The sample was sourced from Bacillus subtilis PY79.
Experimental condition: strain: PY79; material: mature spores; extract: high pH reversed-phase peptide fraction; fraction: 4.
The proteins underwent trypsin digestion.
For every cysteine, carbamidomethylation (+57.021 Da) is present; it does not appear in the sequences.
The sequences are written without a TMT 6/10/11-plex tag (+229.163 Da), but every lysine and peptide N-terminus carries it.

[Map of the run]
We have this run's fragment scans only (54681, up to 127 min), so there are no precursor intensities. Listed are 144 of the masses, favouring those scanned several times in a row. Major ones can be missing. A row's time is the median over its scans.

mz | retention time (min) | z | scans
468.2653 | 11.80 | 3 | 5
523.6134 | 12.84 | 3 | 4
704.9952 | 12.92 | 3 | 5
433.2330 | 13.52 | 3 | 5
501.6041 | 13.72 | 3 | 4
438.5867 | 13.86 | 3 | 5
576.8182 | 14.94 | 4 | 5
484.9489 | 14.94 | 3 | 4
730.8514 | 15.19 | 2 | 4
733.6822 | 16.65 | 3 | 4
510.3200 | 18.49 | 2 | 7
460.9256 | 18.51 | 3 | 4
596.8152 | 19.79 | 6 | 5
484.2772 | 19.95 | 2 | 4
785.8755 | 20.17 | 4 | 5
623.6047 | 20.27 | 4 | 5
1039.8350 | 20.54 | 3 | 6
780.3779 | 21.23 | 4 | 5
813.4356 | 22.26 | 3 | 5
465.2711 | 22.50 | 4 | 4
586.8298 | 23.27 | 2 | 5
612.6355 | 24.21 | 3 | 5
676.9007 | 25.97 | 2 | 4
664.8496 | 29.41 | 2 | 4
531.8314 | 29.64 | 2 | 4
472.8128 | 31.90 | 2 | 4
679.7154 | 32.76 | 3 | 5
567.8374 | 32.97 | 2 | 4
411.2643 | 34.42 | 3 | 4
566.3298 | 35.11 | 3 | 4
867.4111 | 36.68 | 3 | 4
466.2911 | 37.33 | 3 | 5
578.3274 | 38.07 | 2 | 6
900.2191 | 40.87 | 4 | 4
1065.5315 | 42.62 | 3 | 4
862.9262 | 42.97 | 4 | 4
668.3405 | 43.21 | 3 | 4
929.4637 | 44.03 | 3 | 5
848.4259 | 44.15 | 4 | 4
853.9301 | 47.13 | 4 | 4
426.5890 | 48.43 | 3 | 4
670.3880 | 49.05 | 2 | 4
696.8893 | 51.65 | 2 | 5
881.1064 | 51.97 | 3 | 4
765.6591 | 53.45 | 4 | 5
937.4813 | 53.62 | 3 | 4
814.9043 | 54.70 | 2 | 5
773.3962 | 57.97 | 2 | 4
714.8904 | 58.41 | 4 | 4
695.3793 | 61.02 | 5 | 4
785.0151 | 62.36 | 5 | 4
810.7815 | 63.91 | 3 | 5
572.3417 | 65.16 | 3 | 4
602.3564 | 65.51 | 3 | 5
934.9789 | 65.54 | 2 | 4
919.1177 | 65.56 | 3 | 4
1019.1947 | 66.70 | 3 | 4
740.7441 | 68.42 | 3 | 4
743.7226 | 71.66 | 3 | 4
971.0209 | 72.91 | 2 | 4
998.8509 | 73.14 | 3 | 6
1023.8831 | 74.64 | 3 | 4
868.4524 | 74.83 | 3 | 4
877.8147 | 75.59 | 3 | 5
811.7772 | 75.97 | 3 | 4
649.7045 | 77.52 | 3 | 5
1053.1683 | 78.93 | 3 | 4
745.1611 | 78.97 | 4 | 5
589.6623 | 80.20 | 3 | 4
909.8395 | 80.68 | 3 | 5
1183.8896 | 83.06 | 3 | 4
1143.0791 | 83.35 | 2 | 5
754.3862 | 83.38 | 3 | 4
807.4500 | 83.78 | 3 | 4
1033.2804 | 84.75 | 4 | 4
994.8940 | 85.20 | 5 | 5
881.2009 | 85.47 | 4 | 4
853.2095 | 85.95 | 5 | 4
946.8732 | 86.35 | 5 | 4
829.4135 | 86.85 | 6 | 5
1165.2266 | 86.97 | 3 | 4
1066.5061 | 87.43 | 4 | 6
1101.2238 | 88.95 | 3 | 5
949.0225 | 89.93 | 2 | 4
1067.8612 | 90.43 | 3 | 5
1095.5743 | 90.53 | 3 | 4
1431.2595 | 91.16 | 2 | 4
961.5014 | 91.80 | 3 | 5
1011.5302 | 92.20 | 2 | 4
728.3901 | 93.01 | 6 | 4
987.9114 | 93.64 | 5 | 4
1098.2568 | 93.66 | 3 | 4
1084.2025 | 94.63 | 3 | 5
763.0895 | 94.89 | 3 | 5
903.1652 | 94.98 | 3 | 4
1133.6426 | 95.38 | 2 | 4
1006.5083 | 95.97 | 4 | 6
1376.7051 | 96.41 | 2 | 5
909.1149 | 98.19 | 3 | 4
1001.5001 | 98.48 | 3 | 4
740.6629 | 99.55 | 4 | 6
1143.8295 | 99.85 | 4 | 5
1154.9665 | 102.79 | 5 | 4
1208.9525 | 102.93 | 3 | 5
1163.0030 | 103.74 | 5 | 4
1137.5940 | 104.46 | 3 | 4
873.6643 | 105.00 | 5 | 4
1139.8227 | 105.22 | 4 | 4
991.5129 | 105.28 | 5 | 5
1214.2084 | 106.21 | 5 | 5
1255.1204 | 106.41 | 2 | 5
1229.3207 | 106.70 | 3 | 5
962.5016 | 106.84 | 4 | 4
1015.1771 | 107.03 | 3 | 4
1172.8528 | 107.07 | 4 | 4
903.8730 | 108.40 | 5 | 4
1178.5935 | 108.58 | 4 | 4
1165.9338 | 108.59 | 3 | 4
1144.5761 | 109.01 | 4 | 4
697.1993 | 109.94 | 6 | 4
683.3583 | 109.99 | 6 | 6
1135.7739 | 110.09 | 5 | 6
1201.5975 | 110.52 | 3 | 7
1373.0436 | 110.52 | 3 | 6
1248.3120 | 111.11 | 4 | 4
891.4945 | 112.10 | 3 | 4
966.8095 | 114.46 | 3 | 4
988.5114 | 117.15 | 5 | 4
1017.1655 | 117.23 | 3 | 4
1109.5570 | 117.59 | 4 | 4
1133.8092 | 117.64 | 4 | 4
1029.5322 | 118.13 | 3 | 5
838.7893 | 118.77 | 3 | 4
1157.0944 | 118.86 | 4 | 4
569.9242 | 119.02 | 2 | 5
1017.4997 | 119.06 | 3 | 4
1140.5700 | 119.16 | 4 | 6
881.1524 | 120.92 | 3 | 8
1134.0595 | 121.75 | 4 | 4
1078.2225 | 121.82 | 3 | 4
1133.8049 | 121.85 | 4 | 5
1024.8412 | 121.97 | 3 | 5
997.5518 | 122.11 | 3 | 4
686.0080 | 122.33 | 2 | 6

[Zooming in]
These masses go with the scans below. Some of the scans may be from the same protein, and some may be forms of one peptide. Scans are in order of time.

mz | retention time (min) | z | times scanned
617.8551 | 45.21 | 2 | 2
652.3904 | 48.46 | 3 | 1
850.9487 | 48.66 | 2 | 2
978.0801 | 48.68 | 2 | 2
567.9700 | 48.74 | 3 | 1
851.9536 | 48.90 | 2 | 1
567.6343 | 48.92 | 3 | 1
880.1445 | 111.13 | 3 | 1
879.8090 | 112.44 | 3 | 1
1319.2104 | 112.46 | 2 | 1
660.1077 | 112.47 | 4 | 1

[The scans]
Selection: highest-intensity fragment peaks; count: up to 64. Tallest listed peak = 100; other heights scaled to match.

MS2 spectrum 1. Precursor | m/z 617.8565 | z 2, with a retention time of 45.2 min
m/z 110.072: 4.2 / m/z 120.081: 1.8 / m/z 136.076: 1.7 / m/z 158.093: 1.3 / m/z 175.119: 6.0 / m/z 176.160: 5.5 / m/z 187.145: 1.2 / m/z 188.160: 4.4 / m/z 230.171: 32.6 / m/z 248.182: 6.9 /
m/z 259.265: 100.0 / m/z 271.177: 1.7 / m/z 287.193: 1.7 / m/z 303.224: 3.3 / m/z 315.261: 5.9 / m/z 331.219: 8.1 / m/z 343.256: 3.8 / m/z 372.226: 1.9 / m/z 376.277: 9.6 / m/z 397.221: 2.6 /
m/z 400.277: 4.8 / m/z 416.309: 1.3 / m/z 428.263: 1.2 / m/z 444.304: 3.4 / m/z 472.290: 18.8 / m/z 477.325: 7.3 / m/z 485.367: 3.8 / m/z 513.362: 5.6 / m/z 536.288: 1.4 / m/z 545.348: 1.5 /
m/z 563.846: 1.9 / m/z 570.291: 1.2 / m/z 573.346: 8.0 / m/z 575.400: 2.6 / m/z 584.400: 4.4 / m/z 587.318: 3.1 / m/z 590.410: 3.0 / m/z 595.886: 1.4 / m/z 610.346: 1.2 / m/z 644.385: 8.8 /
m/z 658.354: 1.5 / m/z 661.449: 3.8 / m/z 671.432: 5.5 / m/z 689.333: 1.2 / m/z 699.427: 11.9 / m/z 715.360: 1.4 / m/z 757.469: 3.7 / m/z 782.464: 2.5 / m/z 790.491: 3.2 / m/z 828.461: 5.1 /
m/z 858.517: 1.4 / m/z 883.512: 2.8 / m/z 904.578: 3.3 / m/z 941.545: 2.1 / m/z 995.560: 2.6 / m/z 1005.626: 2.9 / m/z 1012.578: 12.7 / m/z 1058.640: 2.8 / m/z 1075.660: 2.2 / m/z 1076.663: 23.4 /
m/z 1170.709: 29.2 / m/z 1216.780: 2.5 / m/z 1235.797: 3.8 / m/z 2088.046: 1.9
Identified fragments: whole tag at 230.171, y4-CH4SO at 472.290, b5 at 699.427, y1 at 175.119, a1 at 315.261, b3 at 513.362, a5 at 671.432, y8-CH4SO at 828.461, b2 at 400.277, b4 at 584.400, b1 at 343.256, a3 at 485.367, y5-CH4SO at 587.318, b7-CH4SO at 883.512, b6-CH4SO at 782.464, y3-NH3 at 372.226, y2-NH3 at 271.177, y6-CH4SO at 658.354, y4 at 536.288, y1-NH3 at 158.093
Proposed peptide: IGIAN(deam)M(ox)TIR
Estimated probability: 80%
Close rivals: none of these (confidence 20%)

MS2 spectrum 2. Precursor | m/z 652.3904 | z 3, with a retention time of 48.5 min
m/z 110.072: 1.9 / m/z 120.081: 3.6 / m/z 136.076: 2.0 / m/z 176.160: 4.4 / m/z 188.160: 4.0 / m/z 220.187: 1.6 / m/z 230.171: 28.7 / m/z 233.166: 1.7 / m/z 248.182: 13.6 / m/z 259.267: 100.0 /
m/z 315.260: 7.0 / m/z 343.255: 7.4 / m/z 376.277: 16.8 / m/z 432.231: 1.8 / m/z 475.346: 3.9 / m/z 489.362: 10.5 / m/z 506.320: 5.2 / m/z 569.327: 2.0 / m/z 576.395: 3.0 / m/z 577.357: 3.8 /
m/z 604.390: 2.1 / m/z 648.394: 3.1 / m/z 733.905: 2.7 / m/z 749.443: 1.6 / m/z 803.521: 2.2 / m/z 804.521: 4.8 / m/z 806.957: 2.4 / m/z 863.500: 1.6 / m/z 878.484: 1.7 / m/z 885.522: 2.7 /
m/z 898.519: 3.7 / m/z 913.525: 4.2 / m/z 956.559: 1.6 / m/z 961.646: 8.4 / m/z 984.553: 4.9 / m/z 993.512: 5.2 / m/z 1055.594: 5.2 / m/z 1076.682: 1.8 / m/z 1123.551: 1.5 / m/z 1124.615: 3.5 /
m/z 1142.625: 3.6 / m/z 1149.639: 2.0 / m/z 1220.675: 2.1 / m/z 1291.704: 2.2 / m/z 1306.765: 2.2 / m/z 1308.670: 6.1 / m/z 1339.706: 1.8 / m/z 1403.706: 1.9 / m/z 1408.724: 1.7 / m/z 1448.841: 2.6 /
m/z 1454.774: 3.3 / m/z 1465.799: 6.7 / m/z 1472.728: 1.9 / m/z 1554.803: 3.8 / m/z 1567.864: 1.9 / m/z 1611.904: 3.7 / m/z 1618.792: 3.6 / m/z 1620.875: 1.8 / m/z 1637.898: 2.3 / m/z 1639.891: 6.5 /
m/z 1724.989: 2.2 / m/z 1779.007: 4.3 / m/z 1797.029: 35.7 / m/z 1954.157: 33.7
Identified fragments: precursor at 1954.157, whole tag at 230.171, y1 at 376.277, y2 at 489.362, y4 at 961.646, b1 at 343.255, a1 at 315.260, b9 at 1465.799, b7 at 993.512, b2 at 506.320, b3 at 577.357, y10 at 1611.904, b4 at 648.394, y9 at 1448.841, y7 at 1306.765, y3 at 604.390, immonium Y at 136.076, y5 at 1076.682, b6 at 878.484, b5 at 749.443
Proposed peptide: LYAATEDKDIK picked at isotope +1
Estimated probability: 99%
Close rivals: none close

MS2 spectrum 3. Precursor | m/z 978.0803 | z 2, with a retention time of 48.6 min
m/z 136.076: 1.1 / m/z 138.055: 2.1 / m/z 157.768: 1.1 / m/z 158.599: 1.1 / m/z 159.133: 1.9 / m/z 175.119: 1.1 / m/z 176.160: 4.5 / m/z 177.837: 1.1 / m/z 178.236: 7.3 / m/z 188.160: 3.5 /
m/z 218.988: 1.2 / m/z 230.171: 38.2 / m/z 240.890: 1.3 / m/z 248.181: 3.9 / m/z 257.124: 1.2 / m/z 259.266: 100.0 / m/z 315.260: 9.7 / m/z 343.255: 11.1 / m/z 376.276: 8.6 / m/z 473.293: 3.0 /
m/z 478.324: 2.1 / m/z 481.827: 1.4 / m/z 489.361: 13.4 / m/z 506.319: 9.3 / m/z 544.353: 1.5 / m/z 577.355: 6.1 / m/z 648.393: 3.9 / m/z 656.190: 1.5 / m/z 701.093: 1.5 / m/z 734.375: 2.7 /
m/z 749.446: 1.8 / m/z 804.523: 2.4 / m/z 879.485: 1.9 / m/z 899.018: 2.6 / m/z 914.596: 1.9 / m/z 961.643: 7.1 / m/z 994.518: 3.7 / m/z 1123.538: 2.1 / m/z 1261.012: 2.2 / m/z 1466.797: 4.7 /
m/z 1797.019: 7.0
Identified fragments: whole tag at 230.171, y2 at 489.361, b1 at 343.255, a1 at 315.260, b2 at 506.319, y1 at 376.276, y4 at 961.643, b3 at 577.355, b4 at 648.393, a2 at 478.324, b5 at 749.446, immonium Y at 136.076
Proposed peptide: LYAATEDKDIK picked at isotope +1
Estimated probability: 99%
Close rivals: none close

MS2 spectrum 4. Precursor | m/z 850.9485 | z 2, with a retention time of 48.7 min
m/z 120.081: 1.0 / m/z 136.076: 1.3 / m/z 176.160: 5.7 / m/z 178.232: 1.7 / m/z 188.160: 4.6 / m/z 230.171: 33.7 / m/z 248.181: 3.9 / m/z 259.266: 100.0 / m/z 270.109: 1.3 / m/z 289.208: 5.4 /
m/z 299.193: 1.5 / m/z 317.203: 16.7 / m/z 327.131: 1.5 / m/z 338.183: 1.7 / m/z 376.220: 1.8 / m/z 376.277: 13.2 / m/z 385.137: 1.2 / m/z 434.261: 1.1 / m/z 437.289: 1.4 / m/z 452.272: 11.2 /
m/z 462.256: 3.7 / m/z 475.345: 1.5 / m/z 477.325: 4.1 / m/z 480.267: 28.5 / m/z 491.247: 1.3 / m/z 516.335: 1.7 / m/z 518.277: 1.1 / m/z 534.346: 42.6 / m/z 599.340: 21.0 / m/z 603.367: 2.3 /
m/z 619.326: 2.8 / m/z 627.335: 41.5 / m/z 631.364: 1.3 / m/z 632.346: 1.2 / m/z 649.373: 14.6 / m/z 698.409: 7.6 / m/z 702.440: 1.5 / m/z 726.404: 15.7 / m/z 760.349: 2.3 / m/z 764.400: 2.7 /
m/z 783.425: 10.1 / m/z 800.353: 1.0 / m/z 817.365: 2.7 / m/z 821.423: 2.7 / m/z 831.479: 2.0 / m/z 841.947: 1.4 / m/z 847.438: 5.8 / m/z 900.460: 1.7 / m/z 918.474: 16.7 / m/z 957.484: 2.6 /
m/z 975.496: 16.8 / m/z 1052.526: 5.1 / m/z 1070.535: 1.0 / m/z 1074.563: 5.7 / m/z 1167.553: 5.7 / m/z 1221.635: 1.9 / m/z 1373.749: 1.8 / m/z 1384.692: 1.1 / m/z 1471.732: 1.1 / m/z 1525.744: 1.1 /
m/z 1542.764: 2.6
Identified fragments: y3 at 534.346, b3 at 627.335, whole tag at 230.171, b2 at 480.267, a3 at 599.340, y8 at 975.496, b1 at 317.203, y7 at 918.474, b4 at 726.404, y4 at 649.373, y1 at 376.277, a2 at 452.272, b5 at 783.425, a4 at 698.409, b9 at 1167.553, y9 at 1074.563, a1 at 289.208, b8 at 1052.526, y2 at 477.325, b2-H2O at 462.256, y6 at 821.423, y5 at 764.400, y8-H2O at 957.484, y10 at 1221.635, y7-H2O at 900.460, y3-H2O at 516.335, internal GPGD at 327.131, precursor-H2O 2+ at 841.947, y4-H2O at 631.364, immonium Y at 136.076, internal PGD at 270.109, y4-NH3 at 632.346, internal PGDN(deam) at 385.137, y11 at 1384.692, immonium F at 120.081
Proposed peptide: SYFVGPGDN(deam)GTK
Estimated probability: 99%
Close rivals: none close

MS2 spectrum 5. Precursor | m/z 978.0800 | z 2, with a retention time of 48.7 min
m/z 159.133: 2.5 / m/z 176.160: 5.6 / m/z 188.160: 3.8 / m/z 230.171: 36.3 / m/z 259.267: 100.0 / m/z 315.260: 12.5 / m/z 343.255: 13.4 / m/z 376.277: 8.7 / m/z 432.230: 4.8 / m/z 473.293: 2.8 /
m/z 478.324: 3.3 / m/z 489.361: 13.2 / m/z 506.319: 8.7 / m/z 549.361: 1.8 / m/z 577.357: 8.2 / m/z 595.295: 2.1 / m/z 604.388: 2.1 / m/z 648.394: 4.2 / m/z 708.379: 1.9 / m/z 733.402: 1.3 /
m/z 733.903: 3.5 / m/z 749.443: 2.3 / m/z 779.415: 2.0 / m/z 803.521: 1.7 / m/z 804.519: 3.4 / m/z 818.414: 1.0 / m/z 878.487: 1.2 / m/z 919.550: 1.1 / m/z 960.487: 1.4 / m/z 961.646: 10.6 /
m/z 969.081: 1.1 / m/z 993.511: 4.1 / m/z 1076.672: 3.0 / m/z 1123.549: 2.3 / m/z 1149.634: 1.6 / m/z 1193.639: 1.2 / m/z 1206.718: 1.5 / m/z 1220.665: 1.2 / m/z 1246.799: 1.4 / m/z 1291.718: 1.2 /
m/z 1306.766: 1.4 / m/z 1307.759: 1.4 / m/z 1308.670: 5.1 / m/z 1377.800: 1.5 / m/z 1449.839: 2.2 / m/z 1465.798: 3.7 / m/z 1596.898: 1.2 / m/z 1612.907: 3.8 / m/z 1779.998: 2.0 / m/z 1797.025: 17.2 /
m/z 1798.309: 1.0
Identified fragments: whole tag at 230.171, b1 at 343.255, y2 at 489.361, a1 at 315.260, y4 at 961.646, b2 at 506.319, y1 at 376.277, b3 at 577.357, b4 at 648.394, b7 at 993.511, b9 at 1465.798, b9 2+ isotope at 733.903, a2 at 478.324, y5 at 1076.672, b5 at 749.443, y3 at 604.388, a3 at 549.361, y8 at 1377.800, y7 isotope at 1307.759, y7 at 1306.766, b9 2+ at 733.402, b6 at 878.487
Proposed peptide: LYAATEDKDIK picked at isotope +1
Estimated probability: 99%
Close rivals: none close

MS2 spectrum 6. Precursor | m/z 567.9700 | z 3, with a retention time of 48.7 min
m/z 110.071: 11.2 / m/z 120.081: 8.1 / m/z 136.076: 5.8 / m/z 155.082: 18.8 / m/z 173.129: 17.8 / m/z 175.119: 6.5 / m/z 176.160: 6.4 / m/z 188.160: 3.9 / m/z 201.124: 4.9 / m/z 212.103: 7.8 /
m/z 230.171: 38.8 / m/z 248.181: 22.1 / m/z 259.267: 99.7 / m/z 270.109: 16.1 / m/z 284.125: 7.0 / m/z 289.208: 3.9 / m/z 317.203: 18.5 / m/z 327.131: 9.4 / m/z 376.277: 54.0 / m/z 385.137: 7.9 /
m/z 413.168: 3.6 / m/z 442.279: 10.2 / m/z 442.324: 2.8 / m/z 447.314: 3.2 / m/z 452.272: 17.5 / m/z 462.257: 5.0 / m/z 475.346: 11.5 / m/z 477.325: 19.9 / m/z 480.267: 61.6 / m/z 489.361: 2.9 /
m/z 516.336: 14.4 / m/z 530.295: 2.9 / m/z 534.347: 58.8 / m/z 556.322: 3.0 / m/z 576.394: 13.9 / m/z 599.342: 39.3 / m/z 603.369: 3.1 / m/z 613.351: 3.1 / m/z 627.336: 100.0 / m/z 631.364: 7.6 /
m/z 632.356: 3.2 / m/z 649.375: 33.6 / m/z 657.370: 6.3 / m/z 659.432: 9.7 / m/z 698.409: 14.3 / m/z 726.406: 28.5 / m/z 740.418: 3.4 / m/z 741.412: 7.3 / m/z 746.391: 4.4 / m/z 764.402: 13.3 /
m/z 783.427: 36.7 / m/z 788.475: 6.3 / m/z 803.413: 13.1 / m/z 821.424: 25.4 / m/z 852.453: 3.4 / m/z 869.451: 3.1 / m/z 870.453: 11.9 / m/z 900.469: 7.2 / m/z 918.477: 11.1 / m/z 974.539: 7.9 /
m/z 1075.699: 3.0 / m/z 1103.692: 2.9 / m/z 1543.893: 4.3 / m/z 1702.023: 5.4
Identified fragments: b3 at 627.336, b2 at 480.267, y3 at 534.347, y1 at 376.277, a3 at 599.342, whole tag at 230.171, b5 at 783.427, y4 at 649.375, b4 at 726.406, y6 at 821.424, y2 at 477.325, internal GP at 155.082, b1 at 317.203, a2 at 452.272, internal PGD at 270.109, y3-H2O at 516.336, a4 at 698.409, y5 at 764.402, y6-H2O at 803.413, y7 at 918.477, internal GPGD at 327.131, immonium F at 120.081, internal PGDN(deam) at 385.137, internal GPG at 212.103, y4-H2O at 631.364, y7-H2O at 900.469, immonium Y at 136.076, b2-H2O at 462.257, y5-H2O at 746.391, a1 at 289.208
Proposed peptide: SYFVGPGDN(deam)GTK picked at isotope +1
Estimated probability: 90%
Close rivals: none close

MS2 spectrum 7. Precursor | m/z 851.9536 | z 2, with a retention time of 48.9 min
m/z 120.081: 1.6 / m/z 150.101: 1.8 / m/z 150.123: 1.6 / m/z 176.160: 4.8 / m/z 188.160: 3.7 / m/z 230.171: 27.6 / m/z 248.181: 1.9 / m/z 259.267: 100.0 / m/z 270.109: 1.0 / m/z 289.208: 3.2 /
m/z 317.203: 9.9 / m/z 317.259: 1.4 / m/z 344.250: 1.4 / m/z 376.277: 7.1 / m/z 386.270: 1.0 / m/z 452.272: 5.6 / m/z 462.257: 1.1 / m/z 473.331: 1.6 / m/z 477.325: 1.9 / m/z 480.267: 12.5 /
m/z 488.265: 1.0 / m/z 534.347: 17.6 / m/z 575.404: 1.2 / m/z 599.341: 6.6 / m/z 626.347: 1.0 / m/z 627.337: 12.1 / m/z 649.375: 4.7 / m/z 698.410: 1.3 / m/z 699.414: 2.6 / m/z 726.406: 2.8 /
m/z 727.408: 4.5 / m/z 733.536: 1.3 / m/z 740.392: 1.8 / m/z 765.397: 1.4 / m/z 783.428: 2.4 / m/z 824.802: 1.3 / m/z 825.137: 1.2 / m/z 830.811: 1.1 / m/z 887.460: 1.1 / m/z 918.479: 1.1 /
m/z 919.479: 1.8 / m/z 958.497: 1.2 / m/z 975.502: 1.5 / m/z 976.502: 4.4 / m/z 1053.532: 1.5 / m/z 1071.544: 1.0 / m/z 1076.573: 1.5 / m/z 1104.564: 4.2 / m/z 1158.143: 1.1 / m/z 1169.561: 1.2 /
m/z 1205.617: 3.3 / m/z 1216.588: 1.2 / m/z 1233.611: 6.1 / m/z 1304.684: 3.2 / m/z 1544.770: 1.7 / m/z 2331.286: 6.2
Identified fragments: whole tag at 230.171, y3 at 534.347, b2 at 480.267, b3 at 627.337, b1 at 317.203, y1 at 376.277, a3 at 599.341, a2 at 452.272, y4 at 649.375, b4 isotope at 727.408, y8 isotope at 976.502, a1 at 289.208, b4 at 726.406, a4 isotope at 699.414, b5 at 783.428, y2 at 477.325, y7 isotope at 919.479, immonium F at 120.081, y8 at 975.502, a4 at 698.410, y7 at 918.479, b2-H2O at 462.257, internal PGD at 270.109
Proposed peptide: SYFVGPGDN(deam)GTK picked at isotope +2
Estimated probability: 90%
Close rivals: none close

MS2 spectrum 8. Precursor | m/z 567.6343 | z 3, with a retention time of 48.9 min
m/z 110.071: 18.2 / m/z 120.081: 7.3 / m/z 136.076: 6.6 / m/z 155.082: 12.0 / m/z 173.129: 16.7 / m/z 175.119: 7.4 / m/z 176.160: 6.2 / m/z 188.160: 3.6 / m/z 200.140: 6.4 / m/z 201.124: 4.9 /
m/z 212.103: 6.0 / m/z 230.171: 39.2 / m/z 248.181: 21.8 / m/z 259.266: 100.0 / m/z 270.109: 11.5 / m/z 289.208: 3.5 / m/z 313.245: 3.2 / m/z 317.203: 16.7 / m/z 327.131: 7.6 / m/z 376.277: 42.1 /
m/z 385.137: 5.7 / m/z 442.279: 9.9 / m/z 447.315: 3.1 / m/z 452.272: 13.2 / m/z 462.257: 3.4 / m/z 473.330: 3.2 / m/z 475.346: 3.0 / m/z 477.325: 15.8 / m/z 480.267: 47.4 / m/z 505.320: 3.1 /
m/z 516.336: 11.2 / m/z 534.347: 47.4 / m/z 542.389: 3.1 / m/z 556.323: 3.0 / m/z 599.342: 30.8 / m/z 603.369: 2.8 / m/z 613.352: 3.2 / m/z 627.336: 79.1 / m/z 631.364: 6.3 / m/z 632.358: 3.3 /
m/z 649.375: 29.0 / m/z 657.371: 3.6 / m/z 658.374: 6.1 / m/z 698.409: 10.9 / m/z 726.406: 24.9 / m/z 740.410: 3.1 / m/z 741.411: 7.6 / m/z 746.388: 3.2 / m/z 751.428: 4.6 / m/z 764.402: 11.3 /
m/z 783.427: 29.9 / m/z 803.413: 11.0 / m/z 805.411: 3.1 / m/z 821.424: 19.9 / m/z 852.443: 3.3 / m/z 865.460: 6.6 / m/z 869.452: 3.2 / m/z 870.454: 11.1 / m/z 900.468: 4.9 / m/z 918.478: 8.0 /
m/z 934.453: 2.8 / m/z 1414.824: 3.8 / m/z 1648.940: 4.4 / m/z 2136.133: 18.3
The same neutral mass as scan 4, in a different charge state and at about the same time. Shared peaks include that scan's b5, y1, y2, y3, y4, y5, y6 and y7.
Identified fragments: b3 at 627.336, y3 at 534.347, b2 at 480.267, y1 at 376.277, whole tag at 230.171, a3 at 599.342, b5 at 783.427, y4 at 649.375, b4 at 726.406, y6 at 821.424, b1 at 317.203, y2 at 477.325, a2 at 452.272, internal GP at 155.082, internal PGD at 270.109, y5 at 764.402, y3-H2O at 516.336, y6-H2O at 803.413, a4 at 698.409, y7 at 918.478, internal GPGD at 327.131, immonium F at 120.081, immonium Y at 136.076, y4-H2O at 631.364, internal GPG at 212.103, internal PGDN(deam) at 385.137, y7-H2O at 900.468, a1 at 289.208, b2-H2O at 462.257, y5-H2O at 746.388
Proposed peptide: SYFVGPGDN(deam)GTK
Estimated probability: 99%
Close rivals: none close

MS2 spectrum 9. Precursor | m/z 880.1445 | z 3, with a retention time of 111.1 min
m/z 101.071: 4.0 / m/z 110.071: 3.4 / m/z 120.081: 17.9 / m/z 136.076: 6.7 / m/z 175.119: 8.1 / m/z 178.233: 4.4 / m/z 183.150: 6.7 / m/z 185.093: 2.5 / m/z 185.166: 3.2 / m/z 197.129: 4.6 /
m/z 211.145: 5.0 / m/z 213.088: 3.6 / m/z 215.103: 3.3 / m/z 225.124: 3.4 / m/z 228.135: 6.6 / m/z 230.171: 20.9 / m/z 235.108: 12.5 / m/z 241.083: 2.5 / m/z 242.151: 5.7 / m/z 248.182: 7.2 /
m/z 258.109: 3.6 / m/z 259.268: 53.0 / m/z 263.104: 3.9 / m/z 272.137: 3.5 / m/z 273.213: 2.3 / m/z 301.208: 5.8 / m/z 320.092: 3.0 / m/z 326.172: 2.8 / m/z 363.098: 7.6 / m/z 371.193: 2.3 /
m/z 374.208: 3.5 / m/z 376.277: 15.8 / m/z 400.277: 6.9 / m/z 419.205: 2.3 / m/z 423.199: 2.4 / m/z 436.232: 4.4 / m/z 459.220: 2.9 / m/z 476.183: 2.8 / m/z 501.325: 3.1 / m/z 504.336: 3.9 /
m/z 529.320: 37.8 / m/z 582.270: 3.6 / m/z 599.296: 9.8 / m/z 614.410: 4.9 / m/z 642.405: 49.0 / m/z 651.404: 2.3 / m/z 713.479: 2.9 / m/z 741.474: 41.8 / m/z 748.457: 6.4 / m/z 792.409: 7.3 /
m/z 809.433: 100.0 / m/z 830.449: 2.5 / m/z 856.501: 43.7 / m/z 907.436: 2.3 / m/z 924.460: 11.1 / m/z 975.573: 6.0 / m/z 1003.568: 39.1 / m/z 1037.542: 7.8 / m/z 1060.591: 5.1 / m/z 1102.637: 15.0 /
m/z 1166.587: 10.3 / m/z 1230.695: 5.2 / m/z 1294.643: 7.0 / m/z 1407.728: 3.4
Identified fragments: y6 at 809.433, b4 at 642.405, b6 at 856.501, b5 at 741.474, b7 at 1003.568, b3 at 529.320, whole tag at 230.171, immonium F at 120.081, b8 at 1102.637, internal DF-CO at 235.108, y7 at 924.460, y9 at 1166.587, y4 at 599.296, y1 at 175.119, y8 at 1037.542, y6-NH3 at 792.409, y10 at 1294.643, b2 at 400.277, internal PI-CO at 183.150, immonium Y at 136.076, internal VQ at 228.135, a7 at 975.573, b1 at 301.208, internal QL at 242.151, b9 at 1230.695, internal PI at 211.145, a4 at 614.410, y3 at 436.232, immonium Q at 101.071, internal DF at 263.104, internal QE at 258.109, internal DP at 213.088, y4-NH3 at 582.270, y2-NH3 at 272.137, internal PIY at 374.208, y11 at 1407.728, internal VD at 215.103, a3 at 501.325, a5 at 713.479, internal IDP at 326.172, internal DP-CO at 185.093, y7-NH3 at 907.436, a1 at 273.213, internal LQE at 371.193, y3-NH3 at 419.205
Proposed peptide: AVEIVDFVQLQEIDPIYFNR picked at isotope +1
Estimated probability: 99%
Close rivals: none close

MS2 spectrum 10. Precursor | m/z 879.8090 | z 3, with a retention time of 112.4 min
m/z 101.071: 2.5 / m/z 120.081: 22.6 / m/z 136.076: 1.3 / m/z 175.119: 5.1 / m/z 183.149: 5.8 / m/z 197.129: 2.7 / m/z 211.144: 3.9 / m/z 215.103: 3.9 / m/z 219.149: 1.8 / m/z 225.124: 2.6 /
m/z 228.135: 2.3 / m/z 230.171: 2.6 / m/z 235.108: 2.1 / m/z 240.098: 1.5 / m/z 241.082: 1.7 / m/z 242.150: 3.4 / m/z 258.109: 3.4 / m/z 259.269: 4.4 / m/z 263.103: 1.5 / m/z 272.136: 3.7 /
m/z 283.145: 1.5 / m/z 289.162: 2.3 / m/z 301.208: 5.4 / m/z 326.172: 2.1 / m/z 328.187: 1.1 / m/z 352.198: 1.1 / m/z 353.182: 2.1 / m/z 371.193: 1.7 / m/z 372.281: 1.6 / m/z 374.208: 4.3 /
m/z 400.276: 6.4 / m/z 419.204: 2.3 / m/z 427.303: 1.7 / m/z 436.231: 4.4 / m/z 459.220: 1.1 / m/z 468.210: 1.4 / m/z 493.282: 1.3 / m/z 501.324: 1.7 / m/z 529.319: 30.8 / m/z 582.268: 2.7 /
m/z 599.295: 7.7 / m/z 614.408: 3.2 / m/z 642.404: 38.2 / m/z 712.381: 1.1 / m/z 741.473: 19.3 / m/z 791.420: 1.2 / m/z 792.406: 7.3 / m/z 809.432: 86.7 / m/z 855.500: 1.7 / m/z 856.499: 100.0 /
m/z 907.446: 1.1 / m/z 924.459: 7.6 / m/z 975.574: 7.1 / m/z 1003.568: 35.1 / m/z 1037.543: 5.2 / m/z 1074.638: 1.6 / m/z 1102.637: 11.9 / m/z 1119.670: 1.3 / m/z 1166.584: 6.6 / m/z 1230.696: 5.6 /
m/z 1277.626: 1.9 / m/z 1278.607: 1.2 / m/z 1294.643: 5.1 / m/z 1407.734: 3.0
Identified fragments: b6 at 856.499, y6 at 809.432, b4 at 642.404, b7 at 1003.568, b3 at 529.319, immonium F at 120.081, b5 at 741.473, b8 at 1102.637, y4 at 599.295, y7 at 924.459, y6-NH3 at 792.406, a7 at 975.574, y9 at 1166.584, b2 at 400.276, internal PI-CO at 183.149, b9 at 1230.696, b1 at 301.208, y8 at 1037.543, y1 at 175.119, y10 at 1294.643, y3 at 436.231, internal PIY at 374.208, internal PI at 211.144, internal VD at 215.103, y2-NH3 at 272.136, internal QL at 242.150, internal QE at 258.109, a4 at 614.408, y11 at 1407.734, y4-NH3 at 582.268, whole tag at 230.171, immonium Q at 101.071, internal VQ at 228.135, y3-NH3 at 419.204, y2 at 289.162, internal DF-CO at 235.108, internal LQE-H2O at 353.182, internal IDP at 326.172, y10-NH3 at 1277.626, a3 at 501.324, internal LQE at 371.193, a2 at 372.281, a8 at 1074.638, internal QE-H2O at 240.098, internal DF at 263.103, immonium Y at 136.076, internal IVD at 328.187, y5 at 712.381
Proposed peptide: AVEIVDFVQLQEIDPIYFNR
Estimated probability: 99%
Close rivals: none close

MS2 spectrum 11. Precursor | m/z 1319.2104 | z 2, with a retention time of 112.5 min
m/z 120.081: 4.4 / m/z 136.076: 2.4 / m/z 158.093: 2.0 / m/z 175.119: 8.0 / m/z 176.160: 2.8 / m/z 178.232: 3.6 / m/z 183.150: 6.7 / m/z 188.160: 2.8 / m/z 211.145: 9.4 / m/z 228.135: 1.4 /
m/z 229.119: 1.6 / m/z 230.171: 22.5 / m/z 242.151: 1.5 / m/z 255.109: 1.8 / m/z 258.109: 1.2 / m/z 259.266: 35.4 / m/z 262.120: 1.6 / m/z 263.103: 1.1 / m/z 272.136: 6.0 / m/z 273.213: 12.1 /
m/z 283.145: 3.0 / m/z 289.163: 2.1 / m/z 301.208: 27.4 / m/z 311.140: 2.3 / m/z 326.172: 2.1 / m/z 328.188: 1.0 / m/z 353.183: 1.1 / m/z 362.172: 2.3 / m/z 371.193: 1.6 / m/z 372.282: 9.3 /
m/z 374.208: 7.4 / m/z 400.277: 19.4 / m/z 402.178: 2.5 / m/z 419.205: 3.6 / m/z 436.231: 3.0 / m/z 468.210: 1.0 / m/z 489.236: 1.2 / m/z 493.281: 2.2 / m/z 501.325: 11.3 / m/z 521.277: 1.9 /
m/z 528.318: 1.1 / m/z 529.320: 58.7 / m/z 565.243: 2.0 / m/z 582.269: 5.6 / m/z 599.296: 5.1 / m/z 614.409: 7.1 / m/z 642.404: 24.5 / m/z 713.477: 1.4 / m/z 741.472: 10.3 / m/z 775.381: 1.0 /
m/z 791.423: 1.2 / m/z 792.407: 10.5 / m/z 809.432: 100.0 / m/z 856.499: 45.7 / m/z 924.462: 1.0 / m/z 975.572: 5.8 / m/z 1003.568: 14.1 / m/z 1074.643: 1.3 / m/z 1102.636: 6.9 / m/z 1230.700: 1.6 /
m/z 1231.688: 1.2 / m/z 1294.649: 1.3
The same neutral mass as scan 10, at another charge and at about the same time. The peaks in common include scan 10's b9, y1, y2, y3, y4, y6, y7 and y10.
Identified fragments: y6 at 809.432, b3 at 529.320, b6 at 856.499, b1 at 301.208, b4 at 642.404, whole tag at 230.171, b2 at 400.277, b7 at 1003.568, a1 at 273.213, a3 at 501.325, y6-NH3 at 792.407, b5 at 741.472, internal PI at 211.145, a2 at 372.282, y1 at 175.119, internal PIY at 374.208, a4 at 614.409, b8 at 1102.636, internal PI-CO at 183.150, y2-NH3 at 272.136, a7 at 975.572, y4-NH3 at 582.269, y4 at 599.296, immonium F at 120.081, y3-NH3 at 419.205, internal YF-CO at 283.145, y3 at 436.231, immonium Y at 136.076, internal VDF at 362.172, internal YF at 311.140, y2 at 289.163, internal IDP at 326.172, y1-NH3 at 158.093, internal PIYF at 521.277, b9 at 1230.700, internal VE at 229.119, internal LQE at 371.193, internal FN at 262.120, internal QL at 242.151, a5 at 713.477, internal VQ at 228.135, y10 at 1294.649, a8 at 1074.643, internal QE at 258.109, internal DPIY at 489.236, internal LQE-H2O at 353.183, internal DF at 263.103, y7 at 924.462, internal IVD at 328.188
Proposed peptide: AVEIVDFVQLQEIDPIYFNR
Estimated probability: 99%
Close rivals: none close

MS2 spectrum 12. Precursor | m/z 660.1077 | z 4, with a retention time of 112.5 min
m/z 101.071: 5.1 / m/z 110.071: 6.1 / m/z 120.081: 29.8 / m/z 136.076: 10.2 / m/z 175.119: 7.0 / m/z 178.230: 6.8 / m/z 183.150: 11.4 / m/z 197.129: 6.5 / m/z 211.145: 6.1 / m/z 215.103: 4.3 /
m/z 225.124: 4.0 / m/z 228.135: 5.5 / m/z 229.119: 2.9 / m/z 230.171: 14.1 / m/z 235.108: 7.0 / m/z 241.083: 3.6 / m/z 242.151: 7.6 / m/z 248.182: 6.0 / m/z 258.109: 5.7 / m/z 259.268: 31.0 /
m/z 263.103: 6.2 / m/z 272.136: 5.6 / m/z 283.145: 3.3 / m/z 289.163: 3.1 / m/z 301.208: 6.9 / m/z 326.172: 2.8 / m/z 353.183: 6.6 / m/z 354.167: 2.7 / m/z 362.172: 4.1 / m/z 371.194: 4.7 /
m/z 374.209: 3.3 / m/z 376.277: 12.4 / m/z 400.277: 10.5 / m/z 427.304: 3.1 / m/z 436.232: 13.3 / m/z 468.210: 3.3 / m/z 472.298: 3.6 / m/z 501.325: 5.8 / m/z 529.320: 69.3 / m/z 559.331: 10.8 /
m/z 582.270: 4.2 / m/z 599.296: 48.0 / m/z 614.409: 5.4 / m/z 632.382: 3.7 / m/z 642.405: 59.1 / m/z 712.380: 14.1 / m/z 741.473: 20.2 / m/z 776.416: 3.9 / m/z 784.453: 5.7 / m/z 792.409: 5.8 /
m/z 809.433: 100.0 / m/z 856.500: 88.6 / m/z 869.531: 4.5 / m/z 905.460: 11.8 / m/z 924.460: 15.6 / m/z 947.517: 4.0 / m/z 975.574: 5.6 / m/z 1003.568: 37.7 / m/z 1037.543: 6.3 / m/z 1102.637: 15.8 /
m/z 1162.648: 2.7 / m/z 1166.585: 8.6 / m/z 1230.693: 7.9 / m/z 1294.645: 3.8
The same neutral mass as scan 10, in a different charge state and at about the same time. Recurring here: scan 10's y3, y4, y5, y6, y7, y8, y9 and y10.
Identified fragments: y6 at 809.433, b6 at 856.500, b3 at 529.320, b4 at 642.405, y4 at 599.296, b7 at 1003.568, immonium F at 120.081, b5 at 741.473, b8 at 1102.637, y7 at 924.460, y5 at 712.380, whole tag at 230.171, y3 at 436.232, internal PI-CO at 183.150, b2 at 400.277, immonium Y at 136.076, y9 at 1166.585, b9 at 1230.693, internal QL at 242.151, internal DF-CO at 235.108, y1 at 175.119, b1 at 301.208, internal LQE-H2O at 353.183, y8 at 1037.543, internal DF at 263.103, internal PI at 211.145, a3 at 501.325, y6-NH3 at 792.409, internal QE at 258.109, a7 at 975.574, y2-NH3 at 272.136, internal VQ at 228.135, a4 at 614.409, immonium Q at 101.071, internal LQE at 371.194, internal VD at 215.103, y4-NH3 at 582.270, internal VDF at 362.172, y10 at 1294.645, internal PIY at 374.209, y2 at 289.163, internal VE at 229.119, internal IDP at 326.172
Proposed peptide: AVEIVDFVQLQEIDPIYFNR
Estimated probability: 99%
Close rivals: none close

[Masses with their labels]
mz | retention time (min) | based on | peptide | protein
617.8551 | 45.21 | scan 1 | IGIAN(deam)M(ox)TIR (uncertain) | ku, if the peptide is right
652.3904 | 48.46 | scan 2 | LYAATEDKDIK picked at isotope +1 | ku
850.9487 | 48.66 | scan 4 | SYFVGPGDN(deam)GTK | ku
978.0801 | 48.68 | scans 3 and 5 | LYAATEDKDIK picked at isotope +1 | ku
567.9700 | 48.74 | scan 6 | SYFVGPGDN(deam)GTK picked at isotope +1 | ku
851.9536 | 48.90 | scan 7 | SYFVGPGDN(deam)GTK picked at isotope +2 | ku
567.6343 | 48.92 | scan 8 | SYFVGPGDN(deam)GTK | ku
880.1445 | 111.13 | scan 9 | AVEIVDFVQLQEIDPIYFNR picked at isotope +1 | ku
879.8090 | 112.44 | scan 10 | AVEIVDFVQLQEIDPIYFNR | ku
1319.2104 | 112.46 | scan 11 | AVEIVDFVQLQEIDPIYFNR | ku
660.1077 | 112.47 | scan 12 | AVEIVDFVQLQEIDPIYFNR | ku

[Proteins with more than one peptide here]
- Scans 2, 3, 4, 5, 6, 7, 8, 9, 10, 11 and 12: 3 peptides of Non-homologous end joining protein Ku (ku, O34859). These scans cover residues 37-47 and 107-138 of its 311 residues. Scan 1 may belong here too.